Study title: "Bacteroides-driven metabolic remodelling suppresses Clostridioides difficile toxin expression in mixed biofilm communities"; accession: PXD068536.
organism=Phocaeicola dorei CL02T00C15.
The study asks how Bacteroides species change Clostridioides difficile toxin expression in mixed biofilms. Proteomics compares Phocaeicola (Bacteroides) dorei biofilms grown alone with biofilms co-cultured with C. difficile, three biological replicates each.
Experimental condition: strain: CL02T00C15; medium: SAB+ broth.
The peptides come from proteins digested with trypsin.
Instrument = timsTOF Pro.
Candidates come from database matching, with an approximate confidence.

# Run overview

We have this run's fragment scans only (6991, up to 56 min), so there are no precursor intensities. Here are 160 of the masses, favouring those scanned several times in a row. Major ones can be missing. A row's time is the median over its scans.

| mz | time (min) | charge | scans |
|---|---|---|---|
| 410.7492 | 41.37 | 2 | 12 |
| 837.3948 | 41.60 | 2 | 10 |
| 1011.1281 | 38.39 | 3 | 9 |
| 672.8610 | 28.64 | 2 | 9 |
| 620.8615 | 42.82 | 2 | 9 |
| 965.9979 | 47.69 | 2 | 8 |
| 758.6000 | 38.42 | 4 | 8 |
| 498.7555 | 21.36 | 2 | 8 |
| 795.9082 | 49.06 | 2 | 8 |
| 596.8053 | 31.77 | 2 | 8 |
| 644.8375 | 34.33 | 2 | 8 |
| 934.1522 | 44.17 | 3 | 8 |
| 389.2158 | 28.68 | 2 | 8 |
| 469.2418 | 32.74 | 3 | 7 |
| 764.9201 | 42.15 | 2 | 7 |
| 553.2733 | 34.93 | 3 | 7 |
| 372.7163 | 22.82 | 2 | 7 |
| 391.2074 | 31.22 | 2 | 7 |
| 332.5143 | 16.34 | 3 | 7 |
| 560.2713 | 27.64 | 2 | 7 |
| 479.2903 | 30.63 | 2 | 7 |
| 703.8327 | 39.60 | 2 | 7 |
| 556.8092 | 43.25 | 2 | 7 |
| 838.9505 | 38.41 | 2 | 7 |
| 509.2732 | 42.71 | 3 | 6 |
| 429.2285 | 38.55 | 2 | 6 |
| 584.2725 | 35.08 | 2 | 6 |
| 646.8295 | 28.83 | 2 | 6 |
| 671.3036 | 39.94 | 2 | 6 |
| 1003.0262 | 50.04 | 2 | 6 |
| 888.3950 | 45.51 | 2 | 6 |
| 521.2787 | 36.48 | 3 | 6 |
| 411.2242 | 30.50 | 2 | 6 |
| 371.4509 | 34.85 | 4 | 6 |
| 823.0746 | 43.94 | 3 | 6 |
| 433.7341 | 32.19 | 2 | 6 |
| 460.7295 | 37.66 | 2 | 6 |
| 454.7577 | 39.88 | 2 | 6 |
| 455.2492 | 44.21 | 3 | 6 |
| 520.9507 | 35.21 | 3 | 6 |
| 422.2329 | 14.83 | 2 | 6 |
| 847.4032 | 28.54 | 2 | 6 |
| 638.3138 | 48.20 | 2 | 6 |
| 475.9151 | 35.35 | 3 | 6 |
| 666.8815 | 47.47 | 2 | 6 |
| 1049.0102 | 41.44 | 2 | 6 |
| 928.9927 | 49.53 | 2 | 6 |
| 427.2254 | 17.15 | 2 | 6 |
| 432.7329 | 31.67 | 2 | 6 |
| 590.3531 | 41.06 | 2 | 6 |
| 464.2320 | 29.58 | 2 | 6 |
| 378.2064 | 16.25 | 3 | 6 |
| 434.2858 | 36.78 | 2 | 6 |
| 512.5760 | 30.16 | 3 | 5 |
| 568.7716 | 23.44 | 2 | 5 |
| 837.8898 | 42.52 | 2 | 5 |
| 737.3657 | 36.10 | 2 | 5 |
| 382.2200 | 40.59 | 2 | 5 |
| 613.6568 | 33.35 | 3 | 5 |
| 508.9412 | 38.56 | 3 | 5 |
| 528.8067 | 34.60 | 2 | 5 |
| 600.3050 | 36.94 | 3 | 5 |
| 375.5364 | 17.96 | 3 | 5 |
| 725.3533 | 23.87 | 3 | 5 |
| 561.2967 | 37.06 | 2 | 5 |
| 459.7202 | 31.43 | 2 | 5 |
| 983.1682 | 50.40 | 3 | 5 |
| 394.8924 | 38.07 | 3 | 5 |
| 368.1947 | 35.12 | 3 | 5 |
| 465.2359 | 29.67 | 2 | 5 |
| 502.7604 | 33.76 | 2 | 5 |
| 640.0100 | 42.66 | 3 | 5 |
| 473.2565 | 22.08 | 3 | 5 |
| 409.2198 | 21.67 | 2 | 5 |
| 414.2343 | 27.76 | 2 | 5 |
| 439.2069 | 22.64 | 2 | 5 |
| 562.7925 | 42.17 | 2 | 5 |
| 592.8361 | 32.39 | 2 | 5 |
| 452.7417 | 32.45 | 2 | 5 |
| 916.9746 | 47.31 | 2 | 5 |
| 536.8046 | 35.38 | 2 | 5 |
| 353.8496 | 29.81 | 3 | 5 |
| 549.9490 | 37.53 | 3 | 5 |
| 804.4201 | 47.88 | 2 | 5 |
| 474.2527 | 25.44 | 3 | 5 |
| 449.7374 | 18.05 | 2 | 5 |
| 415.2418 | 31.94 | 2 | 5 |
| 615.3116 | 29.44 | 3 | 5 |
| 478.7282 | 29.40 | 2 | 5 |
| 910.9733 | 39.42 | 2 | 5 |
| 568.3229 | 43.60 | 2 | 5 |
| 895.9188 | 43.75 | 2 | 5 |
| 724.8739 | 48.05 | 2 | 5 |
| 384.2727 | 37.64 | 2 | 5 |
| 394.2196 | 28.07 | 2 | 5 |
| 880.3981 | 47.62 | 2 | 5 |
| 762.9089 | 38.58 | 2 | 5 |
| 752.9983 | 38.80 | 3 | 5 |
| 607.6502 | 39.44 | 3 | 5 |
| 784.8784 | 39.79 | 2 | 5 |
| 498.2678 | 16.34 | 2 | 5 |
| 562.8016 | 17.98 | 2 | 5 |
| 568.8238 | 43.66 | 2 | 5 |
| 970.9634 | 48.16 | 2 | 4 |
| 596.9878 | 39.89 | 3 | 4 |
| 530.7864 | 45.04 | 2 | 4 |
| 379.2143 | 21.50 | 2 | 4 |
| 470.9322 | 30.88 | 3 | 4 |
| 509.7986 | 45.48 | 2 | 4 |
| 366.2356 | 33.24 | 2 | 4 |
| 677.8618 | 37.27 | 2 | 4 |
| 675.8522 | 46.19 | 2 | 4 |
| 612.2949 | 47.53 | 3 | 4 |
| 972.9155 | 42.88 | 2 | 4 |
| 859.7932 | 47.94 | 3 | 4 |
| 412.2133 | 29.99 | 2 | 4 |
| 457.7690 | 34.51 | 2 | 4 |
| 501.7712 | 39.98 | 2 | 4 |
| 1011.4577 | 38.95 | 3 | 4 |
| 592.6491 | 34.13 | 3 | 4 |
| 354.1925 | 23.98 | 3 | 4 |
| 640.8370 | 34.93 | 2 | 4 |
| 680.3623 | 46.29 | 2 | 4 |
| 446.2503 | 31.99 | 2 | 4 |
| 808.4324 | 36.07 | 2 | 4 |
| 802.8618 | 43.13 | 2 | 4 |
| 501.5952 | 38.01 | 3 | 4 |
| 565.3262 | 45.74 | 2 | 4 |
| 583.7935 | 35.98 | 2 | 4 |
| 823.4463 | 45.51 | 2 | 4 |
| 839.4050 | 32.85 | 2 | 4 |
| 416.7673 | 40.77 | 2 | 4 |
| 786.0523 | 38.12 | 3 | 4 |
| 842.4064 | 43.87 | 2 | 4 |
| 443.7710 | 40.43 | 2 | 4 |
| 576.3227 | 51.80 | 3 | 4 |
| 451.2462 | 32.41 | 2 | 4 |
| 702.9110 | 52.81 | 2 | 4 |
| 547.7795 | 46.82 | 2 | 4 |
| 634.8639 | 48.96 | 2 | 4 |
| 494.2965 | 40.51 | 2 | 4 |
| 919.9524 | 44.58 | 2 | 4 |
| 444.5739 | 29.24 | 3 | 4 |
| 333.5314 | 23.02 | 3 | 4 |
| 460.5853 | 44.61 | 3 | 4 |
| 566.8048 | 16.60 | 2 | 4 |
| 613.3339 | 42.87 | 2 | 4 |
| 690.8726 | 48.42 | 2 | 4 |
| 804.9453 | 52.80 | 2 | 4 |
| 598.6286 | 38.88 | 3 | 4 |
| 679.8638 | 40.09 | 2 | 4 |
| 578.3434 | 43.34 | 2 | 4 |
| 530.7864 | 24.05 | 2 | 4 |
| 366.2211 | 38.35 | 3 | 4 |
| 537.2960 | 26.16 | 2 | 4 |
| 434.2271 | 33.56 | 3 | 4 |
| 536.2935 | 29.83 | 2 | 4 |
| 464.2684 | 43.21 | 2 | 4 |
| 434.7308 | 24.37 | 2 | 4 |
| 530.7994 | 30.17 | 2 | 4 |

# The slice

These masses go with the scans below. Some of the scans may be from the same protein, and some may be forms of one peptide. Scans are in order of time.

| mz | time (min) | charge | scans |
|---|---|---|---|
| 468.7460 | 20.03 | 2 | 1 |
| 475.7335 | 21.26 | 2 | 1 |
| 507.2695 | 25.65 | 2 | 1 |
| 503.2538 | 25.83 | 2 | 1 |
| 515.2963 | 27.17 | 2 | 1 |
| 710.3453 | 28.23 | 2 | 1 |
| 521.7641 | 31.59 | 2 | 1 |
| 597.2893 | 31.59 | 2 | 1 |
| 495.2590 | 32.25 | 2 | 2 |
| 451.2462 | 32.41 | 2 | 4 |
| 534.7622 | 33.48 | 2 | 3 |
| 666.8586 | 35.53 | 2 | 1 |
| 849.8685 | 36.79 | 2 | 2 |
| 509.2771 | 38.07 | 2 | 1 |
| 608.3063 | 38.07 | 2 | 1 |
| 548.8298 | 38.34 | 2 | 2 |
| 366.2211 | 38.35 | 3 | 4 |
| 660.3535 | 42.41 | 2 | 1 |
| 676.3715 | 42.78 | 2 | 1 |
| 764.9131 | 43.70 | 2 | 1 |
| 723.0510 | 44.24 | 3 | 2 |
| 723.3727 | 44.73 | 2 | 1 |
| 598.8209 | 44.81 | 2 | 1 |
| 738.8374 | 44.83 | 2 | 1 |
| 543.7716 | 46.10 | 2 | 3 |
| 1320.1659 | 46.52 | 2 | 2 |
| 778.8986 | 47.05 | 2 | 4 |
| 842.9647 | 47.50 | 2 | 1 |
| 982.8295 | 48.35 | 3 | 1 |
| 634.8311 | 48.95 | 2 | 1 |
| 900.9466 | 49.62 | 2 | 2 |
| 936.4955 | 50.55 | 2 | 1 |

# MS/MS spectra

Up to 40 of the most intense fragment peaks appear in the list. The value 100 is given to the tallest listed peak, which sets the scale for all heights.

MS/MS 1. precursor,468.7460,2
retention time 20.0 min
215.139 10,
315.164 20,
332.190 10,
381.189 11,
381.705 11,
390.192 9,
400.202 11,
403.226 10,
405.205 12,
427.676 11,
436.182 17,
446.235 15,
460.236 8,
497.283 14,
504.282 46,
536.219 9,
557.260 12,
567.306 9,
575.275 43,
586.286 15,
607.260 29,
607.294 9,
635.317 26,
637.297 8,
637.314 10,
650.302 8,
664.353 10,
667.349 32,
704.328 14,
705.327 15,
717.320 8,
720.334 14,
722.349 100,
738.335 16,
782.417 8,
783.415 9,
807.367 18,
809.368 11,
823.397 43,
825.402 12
Hits:
- LTSMTAQGK (99%)
Assigned peaks: 215.139 = b2, 315.164 = y3-NH3, 332.190 = y3, 403.226 = y4, 460.236 = prec-NH3++, 504.282 = y5, 635.317 = y6, 704.328 = y7-H2O, 705.327 = y7-NH3, 722.349 = y7, 823.397 = y8

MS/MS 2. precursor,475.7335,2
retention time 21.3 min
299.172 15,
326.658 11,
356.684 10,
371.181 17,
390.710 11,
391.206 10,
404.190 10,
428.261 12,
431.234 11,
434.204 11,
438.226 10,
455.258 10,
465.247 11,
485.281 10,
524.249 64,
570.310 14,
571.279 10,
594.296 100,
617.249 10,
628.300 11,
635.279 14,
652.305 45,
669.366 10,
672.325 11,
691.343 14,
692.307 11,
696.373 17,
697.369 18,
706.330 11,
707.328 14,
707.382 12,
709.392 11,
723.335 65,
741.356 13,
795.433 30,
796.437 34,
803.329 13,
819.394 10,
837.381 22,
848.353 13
Hits:
- LNAQYEGR (90%)
Assigned peaks: 299.172 = b3, 326.658 = y5++, 524.249 = y4, 635.279 = y5-NH3, 652.305 = y5, 723.335 = y6, 837.381 = y7

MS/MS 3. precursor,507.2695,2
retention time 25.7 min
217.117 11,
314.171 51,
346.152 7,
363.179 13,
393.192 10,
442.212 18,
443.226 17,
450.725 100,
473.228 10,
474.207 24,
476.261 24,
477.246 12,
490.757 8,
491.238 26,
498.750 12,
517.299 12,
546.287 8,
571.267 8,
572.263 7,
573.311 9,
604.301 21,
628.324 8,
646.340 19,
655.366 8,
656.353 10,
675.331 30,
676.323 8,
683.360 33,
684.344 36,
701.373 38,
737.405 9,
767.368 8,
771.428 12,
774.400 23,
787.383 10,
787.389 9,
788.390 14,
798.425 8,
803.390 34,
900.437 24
Hits:
- IPQEEIER (98%)
Assigned peaks: 393.192 = y6-H2O++, 442.212 = y7-NH3++, 450.725 = y7++, 498.750 = prec-NH3++, 546.287 = y4, 675.331 = y5, 803.390 = y6, 900.437 = y7

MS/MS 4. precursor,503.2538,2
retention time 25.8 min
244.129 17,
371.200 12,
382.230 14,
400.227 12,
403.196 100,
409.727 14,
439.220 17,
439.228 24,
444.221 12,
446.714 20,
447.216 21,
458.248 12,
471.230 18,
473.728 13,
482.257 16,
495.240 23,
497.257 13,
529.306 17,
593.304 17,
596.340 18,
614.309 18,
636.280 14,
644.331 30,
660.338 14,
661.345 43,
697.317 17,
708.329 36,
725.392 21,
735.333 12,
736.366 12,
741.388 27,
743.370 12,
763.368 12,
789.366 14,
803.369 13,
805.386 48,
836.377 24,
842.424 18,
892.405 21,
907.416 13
Hits:
- ISPDM(ox)SIAR (95%)
Assigned peaks: 403.196 = y7++, 446.714 = y8++, 447.216 = y8++ 13C, 529.306 = y5-CH4SO, 593.304 = y5, 644.331 = y6-CH4SO, 708.329 = y6, 741.388 = y7-CH4SO, 805.386 = y7, 892.405 = y8

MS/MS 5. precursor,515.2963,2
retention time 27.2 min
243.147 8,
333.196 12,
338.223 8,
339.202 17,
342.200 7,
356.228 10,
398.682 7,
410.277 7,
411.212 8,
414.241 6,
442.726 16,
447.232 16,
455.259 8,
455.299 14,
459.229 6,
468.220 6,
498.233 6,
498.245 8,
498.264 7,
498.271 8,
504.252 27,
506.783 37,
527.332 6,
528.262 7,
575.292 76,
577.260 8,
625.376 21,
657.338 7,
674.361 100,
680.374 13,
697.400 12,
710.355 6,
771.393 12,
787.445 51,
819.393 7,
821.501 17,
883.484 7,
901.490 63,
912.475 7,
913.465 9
Hits:
- KNIVAGNWK (99%)
Assigned peaks: 243.147 = b2, 333.196 = y2, 338.223 = b3-H2O, 339.202 = b3-NH3, 356.228 = b3, 447.232 = y3, 455.299 = b4, 504.252 = y4, 506.783 = prec-NH3++, 575.292 = y5, 657.338 = y6-NH3, 674.361 = y6, 680.374 = b7-NH3, 697.400 = b7, 787.445 = y7, 883.484 = b8, 901.490 = y8

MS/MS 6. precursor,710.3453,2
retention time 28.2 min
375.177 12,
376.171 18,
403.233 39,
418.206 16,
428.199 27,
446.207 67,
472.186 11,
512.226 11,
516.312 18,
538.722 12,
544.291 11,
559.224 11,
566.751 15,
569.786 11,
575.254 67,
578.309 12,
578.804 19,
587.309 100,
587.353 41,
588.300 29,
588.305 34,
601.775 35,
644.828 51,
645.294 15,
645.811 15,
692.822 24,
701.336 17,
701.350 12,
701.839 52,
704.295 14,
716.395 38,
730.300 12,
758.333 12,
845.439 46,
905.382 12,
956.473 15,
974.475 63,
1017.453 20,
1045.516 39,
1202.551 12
Hits:
- MDKAEEEAINAAK (99%)
Assigned peaks: 375.177 = b3, 403.233 = y4, 428.199 = b4-H2O, 446.207 = b4, 516.312 = y5, 575.254 = b5, 578.309 = y11-H2O++, 578.804 = y11-NH3++, 587.309 = y11++, 587.353 = y6, 601.775 = b11++, 644.828 = y12++, 701.336 = prec-H2O++, 701.839 = prec-NH3++, 704.295 = b6, 716.395 = y7, 845.439 = y8, 956.473 = y9-H2O, 974.475 = y9, 1017.453 = b9, 1045.516 = y10, 1202.551 = b11

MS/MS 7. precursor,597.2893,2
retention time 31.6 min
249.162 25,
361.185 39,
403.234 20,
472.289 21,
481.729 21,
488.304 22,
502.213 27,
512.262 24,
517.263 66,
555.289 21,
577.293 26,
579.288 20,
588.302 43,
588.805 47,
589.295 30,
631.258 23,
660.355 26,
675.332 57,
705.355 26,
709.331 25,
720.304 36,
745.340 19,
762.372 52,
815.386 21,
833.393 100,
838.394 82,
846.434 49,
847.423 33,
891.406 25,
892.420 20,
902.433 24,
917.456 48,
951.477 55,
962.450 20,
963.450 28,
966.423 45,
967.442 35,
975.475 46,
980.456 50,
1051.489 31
Hits:
- AAAFLKEDEEA (99%)
Assigned peaks: 361.185 = b4, 403.234 = internal-AAFL, 481.729 = y8-H2O++, 502.213 = internal-KEDE, 720.304 = y6, 833.393 = y7, 846.434 = b8, 962.450 = y8-H2O, 975.475 = b9, 980.456 = y8, 1051.489 = y9
Probably mixed in: IIGM(ox)GGALDSSR (2+), giving 577.293 = y5, 705.355 = y7, 762.372 = y8, 966.423 = y10

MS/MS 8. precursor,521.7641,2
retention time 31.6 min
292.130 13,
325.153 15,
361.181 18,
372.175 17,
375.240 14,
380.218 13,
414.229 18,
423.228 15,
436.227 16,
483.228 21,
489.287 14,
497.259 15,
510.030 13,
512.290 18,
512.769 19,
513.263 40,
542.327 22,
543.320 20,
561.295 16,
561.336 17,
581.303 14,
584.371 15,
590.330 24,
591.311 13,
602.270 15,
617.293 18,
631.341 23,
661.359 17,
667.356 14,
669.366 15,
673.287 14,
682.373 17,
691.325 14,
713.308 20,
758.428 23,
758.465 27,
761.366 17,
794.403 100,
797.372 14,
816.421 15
Hits:
- TFYQIENK (90%)
Assigned peaks: 631.341 = y5, 794.403 = y6

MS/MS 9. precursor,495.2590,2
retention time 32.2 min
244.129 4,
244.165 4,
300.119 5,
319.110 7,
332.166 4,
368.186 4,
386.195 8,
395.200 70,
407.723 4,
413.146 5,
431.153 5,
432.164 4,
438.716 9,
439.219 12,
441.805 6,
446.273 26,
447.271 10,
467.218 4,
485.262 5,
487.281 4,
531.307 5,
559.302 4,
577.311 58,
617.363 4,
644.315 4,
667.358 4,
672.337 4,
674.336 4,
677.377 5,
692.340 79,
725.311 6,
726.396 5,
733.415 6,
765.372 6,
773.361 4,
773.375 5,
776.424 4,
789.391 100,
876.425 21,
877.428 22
Compared with scan 4, the neutral mass is about 15.99 Da lighter. Shifted by that mass, divided by the ion's charge: scan 4's y5 to 577.311, y6 to 692.340, y7 to 789.391, y7++ to 395.200, y8 to 876.425.
Hits:
- ISPDMSIAR (99%)
Assigned peaks: 300.119 = internal-SPD, 332.166 = internal-MSI, 386.195 = y7-H2O++, 395.200 = y7++, 438.716 = y8++, 446.273 = y4, 559.302 = y5-H2O, 577.311 = y5, 674.336 = y6-H2O, 692.340 = y6, 789.391 = y7, 876.425 = y8, 877.428 = y8 13C

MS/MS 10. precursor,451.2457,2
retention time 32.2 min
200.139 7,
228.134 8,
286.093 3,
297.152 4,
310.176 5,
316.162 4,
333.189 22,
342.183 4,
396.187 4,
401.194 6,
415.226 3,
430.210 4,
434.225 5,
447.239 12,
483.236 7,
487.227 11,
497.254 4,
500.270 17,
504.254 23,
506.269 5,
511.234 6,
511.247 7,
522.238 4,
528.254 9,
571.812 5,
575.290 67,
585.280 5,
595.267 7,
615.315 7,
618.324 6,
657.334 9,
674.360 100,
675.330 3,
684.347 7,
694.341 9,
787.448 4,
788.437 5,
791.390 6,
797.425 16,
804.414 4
Relative to scan 5, the neutral mass is about 128.10 Da lighter. The peaks in common include that scan's y2, y3, y4, y5, y6 and y7. Shifted by that mass: scan 5's b3 to 228.134 (b2 here).
Hits:
- NIVAGNWK (99%)
Assigned peaks: 200.139 = a2, 228.134 = b2, 310.176 = b3-NH3, 316.162 = y2-NH3, 333.189 = y2, 430.210 = y3-NH3, 447.239 = y3, 487.227 = y4-NH3, 504.254 = y4, 575.290 = y5, 657.334 = y6-NH3, 674.360 = y6, 787.448 = y7

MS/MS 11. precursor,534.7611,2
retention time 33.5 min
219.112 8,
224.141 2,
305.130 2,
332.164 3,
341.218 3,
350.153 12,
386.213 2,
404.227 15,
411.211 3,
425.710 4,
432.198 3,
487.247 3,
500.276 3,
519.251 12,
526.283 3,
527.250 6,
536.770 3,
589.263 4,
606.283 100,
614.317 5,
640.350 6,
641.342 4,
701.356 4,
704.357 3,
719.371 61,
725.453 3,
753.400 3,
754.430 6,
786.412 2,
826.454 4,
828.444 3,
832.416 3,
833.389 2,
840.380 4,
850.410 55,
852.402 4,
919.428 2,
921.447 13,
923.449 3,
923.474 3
Hits:
- FAMISDTQR (99%)
Assigned peaks: 219.112 = b2, 332.164 = internal-MIS, 350.153 = b3, 386.213 = y3-H2O, 404.227 = y3, 425.710 = y7++, 519.251 = y4, 589.263 = y5-NH3, 606.283 = y5, 701.356 = y6-H2O, 719.371 = y6, 833.389 = y7-NH3, 850.410 = y7, 921.447 = y8

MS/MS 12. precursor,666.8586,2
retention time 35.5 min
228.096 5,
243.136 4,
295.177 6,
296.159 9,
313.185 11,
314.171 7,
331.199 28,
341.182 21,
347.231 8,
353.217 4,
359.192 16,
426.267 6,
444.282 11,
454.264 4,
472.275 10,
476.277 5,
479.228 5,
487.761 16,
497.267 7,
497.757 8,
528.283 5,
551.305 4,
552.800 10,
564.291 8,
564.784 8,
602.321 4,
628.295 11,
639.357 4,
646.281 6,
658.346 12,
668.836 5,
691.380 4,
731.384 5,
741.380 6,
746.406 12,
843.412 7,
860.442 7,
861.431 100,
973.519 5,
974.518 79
Hits:
- GTSIIN(deam)GNVELSK (85%)
- none of these (15%)
Assigned peaks: 228.096 = b3-H2O, 243.136 = internal-EL, 331.199 = a4, 341.182 = b4-H2O, 347.231 = y3, 359.192 = b4, 444.282 = a5, 454.264 = b5-H2O, 472.275 = b5, 476.277 = y4, 487.761 = y9++, 658.346 = prec-NH3++, 746.406 = y7, 843.412 = y8-H2O, 861.431 = y8, 974.518 = y9

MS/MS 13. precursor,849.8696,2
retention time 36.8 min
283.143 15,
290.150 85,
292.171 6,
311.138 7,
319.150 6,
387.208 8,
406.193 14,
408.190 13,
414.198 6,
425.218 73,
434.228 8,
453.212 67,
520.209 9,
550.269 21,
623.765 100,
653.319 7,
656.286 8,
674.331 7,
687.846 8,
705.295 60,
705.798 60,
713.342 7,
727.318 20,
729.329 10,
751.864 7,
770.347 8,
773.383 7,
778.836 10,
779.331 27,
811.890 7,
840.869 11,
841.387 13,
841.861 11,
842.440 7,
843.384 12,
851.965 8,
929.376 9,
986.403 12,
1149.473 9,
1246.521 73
Hits:
- AAFYPYGSDASYDGSK (99%)
Assigned peaks: 283.143 = internal-FY-CO, 290.150 = b3, 311.138 = internal-FY, 406.193 = y4, 408.190 = internal-FYP, 425.218 = a4, 453.212 = b4, 550.269 = b5, 623.765 = y12++, 656.286 = y6, 705.295 = y13++, 705.798 = y13++ 13C, 727.318 = y7, 770.347 = b7, 778.836 = y14++, 840.869 = prec-H2O++, 929.376 = y9, 986.403 = y10, 1149.473 = y11, 1246.521 = y12

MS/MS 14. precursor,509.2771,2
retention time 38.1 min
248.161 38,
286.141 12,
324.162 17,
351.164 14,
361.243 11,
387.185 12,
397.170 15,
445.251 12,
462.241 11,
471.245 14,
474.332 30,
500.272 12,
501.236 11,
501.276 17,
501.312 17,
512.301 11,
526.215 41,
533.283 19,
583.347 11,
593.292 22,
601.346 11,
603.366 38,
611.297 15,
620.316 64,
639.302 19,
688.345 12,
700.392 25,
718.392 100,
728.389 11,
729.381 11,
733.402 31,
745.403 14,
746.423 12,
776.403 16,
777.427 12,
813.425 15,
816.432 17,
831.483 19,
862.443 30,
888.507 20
Hits:
- EGLDEIITK (99%)
Assigned peaks: 248.161 = y2, 286.141 = internal-GLD, 361.243 = y3, 397.170 = b4-H2O, 471.245 = internal-LDEI, 474.332 = y4, 500.272 = prec-H2O++, 526.215 = b5-H2O, 603.366 = y5, 639.302 = b6-H2O, 700.392 = y6-H2O, 718.392 = y6, 831.483 = y7, 888.507 = y8

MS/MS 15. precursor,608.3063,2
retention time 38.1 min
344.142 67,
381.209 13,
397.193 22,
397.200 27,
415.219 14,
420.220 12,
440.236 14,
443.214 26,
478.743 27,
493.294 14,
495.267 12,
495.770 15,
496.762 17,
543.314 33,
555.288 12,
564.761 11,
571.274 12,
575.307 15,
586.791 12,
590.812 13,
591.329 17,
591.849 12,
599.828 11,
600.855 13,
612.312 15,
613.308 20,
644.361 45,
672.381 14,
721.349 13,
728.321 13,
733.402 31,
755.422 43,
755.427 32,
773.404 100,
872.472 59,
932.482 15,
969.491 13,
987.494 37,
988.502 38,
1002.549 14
Hits:
- DLDVETPADLK (99%)
Assigned peaks: 344.142 = b3, 415.219 = a4, 443.214 = b4, 543.314 = y5, 644.361 = y6, 773.404 = y7, 872.472 = y8, 969.491 = y9-H2O, 987.494 = y9, 988.502 = y9 13C

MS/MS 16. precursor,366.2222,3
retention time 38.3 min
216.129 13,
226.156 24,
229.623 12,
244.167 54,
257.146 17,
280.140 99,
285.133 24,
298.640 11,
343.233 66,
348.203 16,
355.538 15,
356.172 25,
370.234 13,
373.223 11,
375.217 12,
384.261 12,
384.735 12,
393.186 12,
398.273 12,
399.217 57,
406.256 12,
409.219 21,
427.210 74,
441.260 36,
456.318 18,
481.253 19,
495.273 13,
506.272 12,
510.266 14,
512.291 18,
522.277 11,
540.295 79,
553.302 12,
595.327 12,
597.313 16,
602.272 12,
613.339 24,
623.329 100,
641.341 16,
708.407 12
Hits:
- AAHFITLVPK (99%)
Assigned peaks: 226.156 = y2-H2O, 244.167 = y2, 280.140 = b3, 285.133 = internal-HF, 343.233 = y3, 356.172 = internal-AHF, 399.217 = a4, 427.210 = b4, 456.318 = y4, 522.277 = b5-H2O, 540.295 = b5, 623.329 = b6-H2O, 641.341 = b6

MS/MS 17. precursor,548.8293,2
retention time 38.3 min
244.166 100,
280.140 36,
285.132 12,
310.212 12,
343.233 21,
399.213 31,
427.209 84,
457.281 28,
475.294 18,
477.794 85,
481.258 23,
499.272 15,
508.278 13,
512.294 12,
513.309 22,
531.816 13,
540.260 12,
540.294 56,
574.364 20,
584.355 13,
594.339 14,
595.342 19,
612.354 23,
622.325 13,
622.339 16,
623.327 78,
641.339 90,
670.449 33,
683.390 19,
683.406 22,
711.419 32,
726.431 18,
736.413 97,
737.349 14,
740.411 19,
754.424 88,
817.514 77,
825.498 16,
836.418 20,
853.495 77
Same neutral mass as scan 16, at another charge and at about the same time. Recurring here: scan 16's b3, b4, b5, b6, y2 and y3.
Hits:
- AAHFITLVPK (99%)
Assigned peaks: 244.166 = y2, 280.140 = b3, 285.132 = internal-HF, 310.212 = internal-LVP, 343.233 = y3, 399.213 = a4, 427.209 = b4, 475.294 = internal-FITL, 477.794 = y8++, 512.294 = a5, 513.309 = y9++, 540.294 = b5, 623.327 = b6-H2O, 641.339 = b6, 670.449 = y6, 726.431 = a7, 736.413 = b7-H2O, 754.424 = b7, 817.514 = y7, 825.498 = a8, 853.495 = b8

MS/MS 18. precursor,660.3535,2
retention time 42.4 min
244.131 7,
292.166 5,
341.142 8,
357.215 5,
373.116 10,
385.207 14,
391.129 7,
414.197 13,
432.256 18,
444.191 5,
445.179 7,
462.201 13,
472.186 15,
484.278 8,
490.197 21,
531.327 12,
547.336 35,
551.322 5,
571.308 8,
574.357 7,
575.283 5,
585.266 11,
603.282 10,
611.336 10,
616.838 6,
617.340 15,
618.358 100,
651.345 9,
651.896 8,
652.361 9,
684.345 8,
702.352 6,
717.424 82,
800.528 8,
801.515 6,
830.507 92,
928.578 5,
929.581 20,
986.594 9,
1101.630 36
Hits:
- SMN(deam)GVLVSVSAVR (99%)
Assigned peaks: 357.215 = internal-VSAV, 373.116 = b4-H2O, 385.207 = internal-N(deam)GVL, 391.129 = b4, 432.256 = y4, 462.201 = a5, 472.186 = b5-H2O, 490.197 = b5, 531.327 = y5, 551.322 = y11++, 575.283 = a6, 585.266 = b6-H2O, 603.282 = b6, 616.838 = y12++, 618.358 = y6, 651.345 = prec-H2O++, 684.345 = b7-H2O, 702.352 = b7, 717.424 = y7, 830.507 = y8, 929.581 = y9, 986.594 = y10, 1101.630 = y11

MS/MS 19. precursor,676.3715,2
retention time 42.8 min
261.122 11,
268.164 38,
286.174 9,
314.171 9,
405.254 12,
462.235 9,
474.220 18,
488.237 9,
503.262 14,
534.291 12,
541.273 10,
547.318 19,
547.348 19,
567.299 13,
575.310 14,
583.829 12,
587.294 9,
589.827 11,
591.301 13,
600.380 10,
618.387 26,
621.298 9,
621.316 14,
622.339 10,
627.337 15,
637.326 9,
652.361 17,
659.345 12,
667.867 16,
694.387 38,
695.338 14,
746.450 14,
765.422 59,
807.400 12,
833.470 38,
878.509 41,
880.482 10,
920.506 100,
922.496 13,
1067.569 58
Hits:
- VTSGEIAFSTLAR (90%)
Assigned peaks: 314.171 = internal-EIA, 474.220 = b5, 547.318 = y5, 567.299 = y11-H2O++, 587.294 = b6, 694.387 = y6, 765.422 = y7, 878.509 = y8
Probably mixed in: VSVFSSQASSLIK (2+), giving 286.174 = b3, 833.470 = y8, 920.506 = y9, 1067.569 = y10

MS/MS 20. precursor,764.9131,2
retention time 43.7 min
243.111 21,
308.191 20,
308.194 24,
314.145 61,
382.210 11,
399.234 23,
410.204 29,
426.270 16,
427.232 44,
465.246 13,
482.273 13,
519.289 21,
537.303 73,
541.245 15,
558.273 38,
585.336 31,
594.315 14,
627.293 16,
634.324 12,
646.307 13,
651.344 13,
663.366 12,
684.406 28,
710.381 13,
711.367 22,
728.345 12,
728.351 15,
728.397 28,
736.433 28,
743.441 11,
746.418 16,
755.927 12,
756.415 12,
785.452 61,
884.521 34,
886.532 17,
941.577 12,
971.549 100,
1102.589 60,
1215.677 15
Hits:
- NAGALMSVTVNNIPK (99%)
Assigned peaks: 243.111 = b3, 314.145 = b4, 399.234 = a5, 410.204 = b5-NH3, 427.232 = b5, 541.245 = b6-NH3, 558.273 = b6, 585.336 = y5, 627.293 = b7-H2O, 663.366 = y13-H2O++, 684.406 = y6, 785.452 = y7, 884.521 = y8, 971.549 = y9, 1102.589 = y10, 1215.677 = y11

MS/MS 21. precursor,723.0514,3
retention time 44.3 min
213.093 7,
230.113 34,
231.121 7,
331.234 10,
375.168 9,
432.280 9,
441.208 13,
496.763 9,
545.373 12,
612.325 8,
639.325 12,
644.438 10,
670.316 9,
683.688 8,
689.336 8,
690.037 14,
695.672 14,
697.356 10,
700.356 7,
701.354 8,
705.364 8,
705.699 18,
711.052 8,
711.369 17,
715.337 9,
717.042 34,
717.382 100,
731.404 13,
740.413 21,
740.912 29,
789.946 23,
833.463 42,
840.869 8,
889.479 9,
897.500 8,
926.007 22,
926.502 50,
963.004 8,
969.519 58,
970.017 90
Hits:
- TQSGQSVELDLNNHVLTLAK (99%)
Assigned peaks: 230.113 = b2, 331.234 = y3, 432.280 = y4, 545.373 = y5, 644.438 = y6, 670.316 = b7-H2O, 717.042 = prec-H2O+++, 717.382 = prec-NH3+++, 731.404 = y13-H2O++, 740.413 = y13++, 740.912 = y13++ 13C, 789.946 = y14++, 833.463 = y15++, 897.500 = y16++, 926.007 = y17++, 969.519 = y18++, 970.017 = y18++ 13C

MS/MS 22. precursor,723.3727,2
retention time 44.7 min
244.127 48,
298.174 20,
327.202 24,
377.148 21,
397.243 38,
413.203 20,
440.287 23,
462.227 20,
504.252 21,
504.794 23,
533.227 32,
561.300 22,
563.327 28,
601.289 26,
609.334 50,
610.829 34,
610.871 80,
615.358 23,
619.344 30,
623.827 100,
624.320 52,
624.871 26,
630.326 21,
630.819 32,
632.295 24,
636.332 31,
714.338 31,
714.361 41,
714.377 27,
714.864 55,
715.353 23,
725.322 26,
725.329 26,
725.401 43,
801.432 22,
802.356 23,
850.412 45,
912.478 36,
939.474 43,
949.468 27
Hits:
- KFEELYEVFNK (60%)
- none of these (40%)
Assigned peaks: 244.127 = y2-NH3, 636.332 = y5, 714.361 = prec-H2O++, 714.864 = prec-NH3++, 912.478 = y7

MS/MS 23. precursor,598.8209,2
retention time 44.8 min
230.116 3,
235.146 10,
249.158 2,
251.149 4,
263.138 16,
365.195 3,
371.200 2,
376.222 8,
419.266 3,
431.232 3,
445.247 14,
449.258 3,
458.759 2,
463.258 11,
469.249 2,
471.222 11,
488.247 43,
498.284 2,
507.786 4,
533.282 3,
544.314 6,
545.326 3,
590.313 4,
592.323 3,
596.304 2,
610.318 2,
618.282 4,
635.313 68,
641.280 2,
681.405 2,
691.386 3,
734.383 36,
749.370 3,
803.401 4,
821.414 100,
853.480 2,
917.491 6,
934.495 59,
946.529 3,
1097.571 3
Hits:
- VYLSVFPSER (99%)
Assigned peaks: 235.146 = a2, 263.138 = b2, 376.222 = b3, 445.247 = b4-H2O, 463.258 = b4, 471.222 = y4-NH3, 488.247 = y4, 544.314 = b5-H2O, 618.282 = y5-NH3, 635.313 = y5, 691.386 = b6-H2O, 734.383 = y6, 803.401 = y7-H2O, 821.414 = y7, 934.495 = y8, 1097.571 = y9

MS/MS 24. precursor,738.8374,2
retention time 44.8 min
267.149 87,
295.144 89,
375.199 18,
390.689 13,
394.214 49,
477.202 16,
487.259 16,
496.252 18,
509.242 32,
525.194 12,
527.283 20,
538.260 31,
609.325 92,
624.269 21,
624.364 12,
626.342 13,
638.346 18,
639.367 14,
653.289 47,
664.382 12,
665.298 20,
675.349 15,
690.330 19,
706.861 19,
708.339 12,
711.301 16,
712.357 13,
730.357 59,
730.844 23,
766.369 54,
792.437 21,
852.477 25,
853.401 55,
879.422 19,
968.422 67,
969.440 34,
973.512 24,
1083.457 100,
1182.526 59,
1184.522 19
Hits:
- FFVDDSLDYAER (99%)
Assigned peaks: 267.149 = a2, 295.144 = b2, 375.199 = y3, 394.214 = b3, 509.242 = b4, 538.260 = y4, 624.269 = b5, 653.289 = y5, 665.298 = y11++, 711.301 = b6, 766.369 = y6, 853.401 = y7, 968.422 = y8, 1083.457 = y9, 1182.526 = y10

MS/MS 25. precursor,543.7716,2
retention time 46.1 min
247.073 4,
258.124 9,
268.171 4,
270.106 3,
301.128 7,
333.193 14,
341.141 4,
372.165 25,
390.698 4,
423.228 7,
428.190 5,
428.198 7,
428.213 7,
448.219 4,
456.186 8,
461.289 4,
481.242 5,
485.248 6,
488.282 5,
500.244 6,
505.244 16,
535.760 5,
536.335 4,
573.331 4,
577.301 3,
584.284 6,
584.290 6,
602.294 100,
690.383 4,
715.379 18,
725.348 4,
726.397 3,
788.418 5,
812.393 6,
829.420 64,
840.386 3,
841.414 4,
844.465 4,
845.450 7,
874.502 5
Hits:
- AWNLPGDWK (99%)
Assigned peaks: 258.124 = b2, 270.106 = internal-PGD, 301.128 = internal-WN, 333.193 = y2, 372.165 = b3, 448.219 = y3, 456.186 = internal-PGDW, 485.248 = b4, 505.244 = y4, 584.284 = y5-H2O, 602.294 = y5, 715.379 = y6, 812.393 = y7-NH3, 829.420 = y7

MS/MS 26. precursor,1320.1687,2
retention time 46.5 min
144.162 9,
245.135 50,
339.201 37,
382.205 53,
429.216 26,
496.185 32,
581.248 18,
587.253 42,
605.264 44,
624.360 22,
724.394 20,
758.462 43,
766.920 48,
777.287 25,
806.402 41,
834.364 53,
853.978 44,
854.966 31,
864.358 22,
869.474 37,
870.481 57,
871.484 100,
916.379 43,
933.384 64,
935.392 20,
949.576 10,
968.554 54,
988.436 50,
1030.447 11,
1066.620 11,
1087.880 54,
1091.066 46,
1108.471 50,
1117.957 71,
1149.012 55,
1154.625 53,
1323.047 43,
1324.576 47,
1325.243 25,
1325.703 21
Hits:
- EASTGASGNSAPENVLVSVPQLDTAPK (60%)
- none of these (40%)
Assigned peaks: 853.978 = y16++, 869.474 = y8, 916.379 = b11-NH3, 933.384 = b11, 968.554 = y9, 1030.447 = b12, 1154.625 = y11

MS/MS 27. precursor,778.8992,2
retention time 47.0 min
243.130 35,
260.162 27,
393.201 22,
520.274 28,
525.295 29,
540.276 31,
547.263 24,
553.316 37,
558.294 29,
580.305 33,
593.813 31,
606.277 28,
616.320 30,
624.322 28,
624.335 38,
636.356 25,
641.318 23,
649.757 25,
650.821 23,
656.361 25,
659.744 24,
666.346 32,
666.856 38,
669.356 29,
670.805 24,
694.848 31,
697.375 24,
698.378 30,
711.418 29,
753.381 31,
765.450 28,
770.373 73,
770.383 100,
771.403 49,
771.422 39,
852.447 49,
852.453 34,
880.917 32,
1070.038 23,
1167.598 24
Hits:
- IEFESVVENVTYK (99%)
Assigned peaks: 243.130 = b2, 606.277 = b5, 624.335 = y5, 753.381 = y6, 770.383 = prec-NH3++, 852.447 = y7, 1167.598 = y10

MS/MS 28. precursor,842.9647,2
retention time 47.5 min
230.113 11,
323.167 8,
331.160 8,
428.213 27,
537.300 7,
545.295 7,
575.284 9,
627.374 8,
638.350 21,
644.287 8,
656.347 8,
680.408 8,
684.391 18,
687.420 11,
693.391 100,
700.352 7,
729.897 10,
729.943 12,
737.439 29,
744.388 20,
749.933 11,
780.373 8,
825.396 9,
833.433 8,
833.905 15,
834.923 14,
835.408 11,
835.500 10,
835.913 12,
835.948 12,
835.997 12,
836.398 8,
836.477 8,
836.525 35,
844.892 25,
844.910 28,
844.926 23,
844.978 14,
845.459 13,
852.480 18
Hits:
- DAIPATSTQILQGITR (60%)
- none of these (40%)
Assigned peaks: 684.391 = y13-H2O++, 687.420 = y6, 693.391 = y13++, 749.933 = y14++

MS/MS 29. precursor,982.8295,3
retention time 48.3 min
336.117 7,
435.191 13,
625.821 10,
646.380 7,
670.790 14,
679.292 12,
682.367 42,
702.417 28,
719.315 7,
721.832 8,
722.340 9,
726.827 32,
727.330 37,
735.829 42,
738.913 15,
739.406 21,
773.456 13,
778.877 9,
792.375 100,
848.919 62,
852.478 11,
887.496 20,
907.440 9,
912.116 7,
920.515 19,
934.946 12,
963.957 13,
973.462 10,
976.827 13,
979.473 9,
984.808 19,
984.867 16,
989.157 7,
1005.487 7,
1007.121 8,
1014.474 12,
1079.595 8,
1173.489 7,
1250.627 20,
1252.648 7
Hits:
- N(deam)GYVSGTNHQNPSLIINGGTFAGGLNTIK at M+1 (75%)
- none of these (25%)
Assigned peaks: 336.117 = b3, 435.191 = b4, 670.790 = b13-NH3++, 679.292 = b13++, 702.417 = y7, 726.827 = b14-H2O++, 727.330 = b14-NH3++, 735.829 = b14++, 773.456 = y8, 792.375 = b15++, 848.919 = b16++, 920.515 = y9, 976.827 = prec-NH3+++, 1173.489 = b11

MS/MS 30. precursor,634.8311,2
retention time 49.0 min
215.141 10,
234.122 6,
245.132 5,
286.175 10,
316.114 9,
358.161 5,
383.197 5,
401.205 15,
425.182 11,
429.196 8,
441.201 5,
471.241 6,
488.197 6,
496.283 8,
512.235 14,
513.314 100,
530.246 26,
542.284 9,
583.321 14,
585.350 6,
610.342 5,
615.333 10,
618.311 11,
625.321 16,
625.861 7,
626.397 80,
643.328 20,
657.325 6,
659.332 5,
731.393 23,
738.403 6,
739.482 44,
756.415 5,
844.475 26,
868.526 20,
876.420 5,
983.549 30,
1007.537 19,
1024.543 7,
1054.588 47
Hits:
- NFYILDEINK (90%)
Assigned peaks: 234.122 = a2, 425.182 = b3, 618.311 = y5, 731.393 = y6, 844.475 = y7, 1007.537 = y8
Probably mixed in: TLADEILPQLR (2+), giving 215.141 = b2, 286.175 = b3, 401.205 = b4, 513.314 = y4, 530.246 = b5, 626.397 = y5, 643.328 = b6, 739.482 = y6, 756.415 = b7, 868.526 = y7, 983.549 = y8, 1054.588 = y9

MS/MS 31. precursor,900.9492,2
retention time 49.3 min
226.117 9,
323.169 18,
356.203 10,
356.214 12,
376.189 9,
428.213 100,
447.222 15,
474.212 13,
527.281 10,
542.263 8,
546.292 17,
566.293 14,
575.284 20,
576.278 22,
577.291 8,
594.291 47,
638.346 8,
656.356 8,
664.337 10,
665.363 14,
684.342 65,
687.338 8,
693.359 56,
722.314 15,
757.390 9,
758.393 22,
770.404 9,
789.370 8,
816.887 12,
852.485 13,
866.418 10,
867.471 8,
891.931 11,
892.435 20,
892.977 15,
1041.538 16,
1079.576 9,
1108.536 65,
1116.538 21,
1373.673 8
Hits:
- FAVEFVPSAFNSQTTR (60%)
- none of these (40%)
Assigned peaks: 376.189 = internal-VEF, 447.222 = b4, 575.284 = y5-NH3, 576.278 = b5-H2O, 594.291 = b5, 665.363 = a6, 693.359 = b6, 891.931 = prec-H2O++, 892.435 = prec-NH3++, 1108.536 = y10

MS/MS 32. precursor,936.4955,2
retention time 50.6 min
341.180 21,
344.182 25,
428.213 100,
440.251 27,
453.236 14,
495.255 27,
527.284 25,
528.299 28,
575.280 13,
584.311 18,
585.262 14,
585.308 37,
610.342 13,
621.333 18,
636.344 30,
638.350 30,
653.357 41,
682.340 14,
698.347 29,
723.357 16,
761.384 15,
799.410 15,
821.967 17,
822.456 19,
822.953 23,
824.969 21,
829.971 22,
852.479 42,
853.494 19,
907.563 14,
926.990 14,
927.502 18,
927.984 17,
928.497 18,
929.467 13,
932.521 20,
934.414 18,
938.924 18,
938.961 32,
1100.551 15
Hits:
- AGAEGAQIIENPILSNFK (60%)
- none of these (40%)
Assigned peaks: 495.255 = y4, 585.262 = b7, 698.347 = b8, 927.502 = prec-H2O++, 927.984 = prec-NH3++, 932.521 = y8

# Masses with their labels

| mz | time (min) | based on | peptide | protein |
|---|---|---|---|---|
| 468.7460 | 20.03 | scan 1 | LTSMTAQGK | Cell surface protein (A0A4R4GDQ8) |
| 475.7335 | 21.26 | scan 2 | LNAQYEGR | Peptidylprolyl isomerase (A0AA37KBR4) |
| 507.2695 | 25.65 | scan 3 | IPQEEIER | Peptidylprolyl isomerase (A0AA37KBR4) |
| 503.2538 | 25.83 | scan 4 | ISPDM(ox)SIAR | rbfA |
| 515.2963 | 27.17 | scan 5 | KNIVAGNWK | tpiA |
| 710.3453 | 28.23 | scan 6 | MDKAEEEAINAAK | rpsB |
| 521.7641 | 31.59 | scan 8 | TFYQIENK | Nitroreductase (A0A076IM69) |
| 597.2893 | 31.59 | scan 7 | AAAFLKEDEEA | rpsB |
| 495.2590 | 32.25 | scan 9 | ISPDMSIAR | rbfA |
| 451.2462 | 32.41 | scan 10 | NIVAGNWK | tpiA |
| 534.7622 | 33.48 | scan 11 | FAMISDTQR | Metallophosphoesterase (A0AA95KVL4) |
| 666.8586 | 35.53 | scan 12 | GTSIIN(deam)GNVELSK | Cell surface protein (A0A4R4GDQ8) |
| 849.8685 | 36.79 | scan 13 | AAFYPYGSDASYDGSK | Cell surface protein (A0A4R4GDQ8) |
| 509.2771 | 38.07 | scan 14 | EGLDEIITK | purH |
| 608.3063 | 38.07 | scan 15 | DLDVETPADLK | purH |
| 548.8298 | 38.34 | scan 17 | AAHFITLVPK | Antibiotic biosynthesis monooxygenase (A0A5C6KWI9) |
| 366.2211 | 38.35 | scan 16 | AAHFITLVPK | Antibiotic biosynthesis monooxygenase (A0A5C6KWI9) |
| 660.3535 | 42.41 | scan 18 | SMN(deam)GVLVSVSAVR | rbfA |
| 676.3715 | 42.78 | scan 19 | VTSGEIAFSTLAR | Peptidylprolyl isomerase (A0AA37KBR4) |
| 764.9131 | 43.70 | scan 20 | NAGALMSVTVNNIPK | Cell surface protein (A0A4R4GDQ8) |
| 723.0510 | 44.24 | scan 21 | TQSGQSVELDLNNHVLTLAK | Cell surface protein (A0A4R4GDQ8) |
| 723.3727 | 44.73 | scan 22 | KFEELYEVFNK (uncertain) | DUF2723 domain-containing protein (A0A5M5ZVV9), if the peptide is right |
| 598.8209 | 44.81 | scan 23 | VYLSVFPSER | rbfA |
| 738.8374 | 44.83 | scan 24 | FFVDDSLDYAER | rbfA |
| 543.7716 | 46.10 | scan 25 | AWNLPGDWK | Nitroreductase (A0A076IM69) |
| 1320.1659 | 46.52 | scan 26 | EASTGASGNSAPENVLVSVPQLDTAPK (uncertain) | Cell surface protein (A0A4R4GDQ8), if the peptide is right |
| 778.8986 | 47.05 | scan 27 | IEFESVVENVTYK | rpoC |
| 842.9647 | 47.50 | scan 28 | DAIPATSTQILQGITR (uncertain) | rpoC, if the peptide is right |
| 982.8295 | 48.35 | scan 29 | N(deam)GYVSGTNHQNPSLIINGGTFAGGLNTIK at M+1 (uncertain) | Cell surface protein (A0A4R4GDQ8), if the peptide is right |
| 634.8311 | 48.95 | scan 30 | NFYILDEINK | DUF2723 domain-containing protein (A0A5M5ZVV9) |
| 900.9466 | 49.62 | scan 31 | FAVEFVPSAFNSQTTR (uncertain) | Nitroreductase (A0A076IM69), if the peptide is right |
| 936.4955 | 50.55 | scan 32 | AGAEGAQIIENPILSNFK (uncertain) | rpoC, if the peptide is right |

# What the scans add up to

- Scans 1, 12, 13, 20 and 21: 5 peptides of Cell surface protein (E1I98_20405, A0A4R4GDQ8). These scans cover residues 103-118, 155-169, 176-184, 760-779 and 879-891 of its 943 residues. Scans 26 and 29 may belong here too.
- Scans 2, 3 and 19: 3 peptides of Peptidylprolyl isomerase (CE91St7_05390, A0AA37KBR4). These scans cover residues 51-58, 188-195 and 207-219 of its 456 residues.
- Scans 4, 9, 18, 23 and 24: 4 peptides of Ribosome-binding factor A (rbfA, A0A076IZE7). These scans cover residues 27-58 and 93-104 of its 111 residues.
- Scans 5 and 10: 2 peptides of Triosephosphate isomerase (tpiA, A0A5M5ZUY7). These scans cover residues 3-11 of its 251 residues.
- Scans 6 and 7: 2 peptides of Small ribosomal subunit protein uS2 (rpsB, A0A5C6KY03). These scans cover residues 256-279 of its 279 residues.
- Scans 8 and 25: 2 peptides of Nitroreductase (CE91St7_18870, A0A076IM69). These scans cover residues 14-21 and 162-170 of its 201 residues. Scan 31 may belong here too.
- Scans 14 and 15: 2 peptides of Bifunctional purine biosynthesis protein PurH (purH, A0A5C6L3J9). These scans cover residues 18-26 and 370-380 of its 507 residues.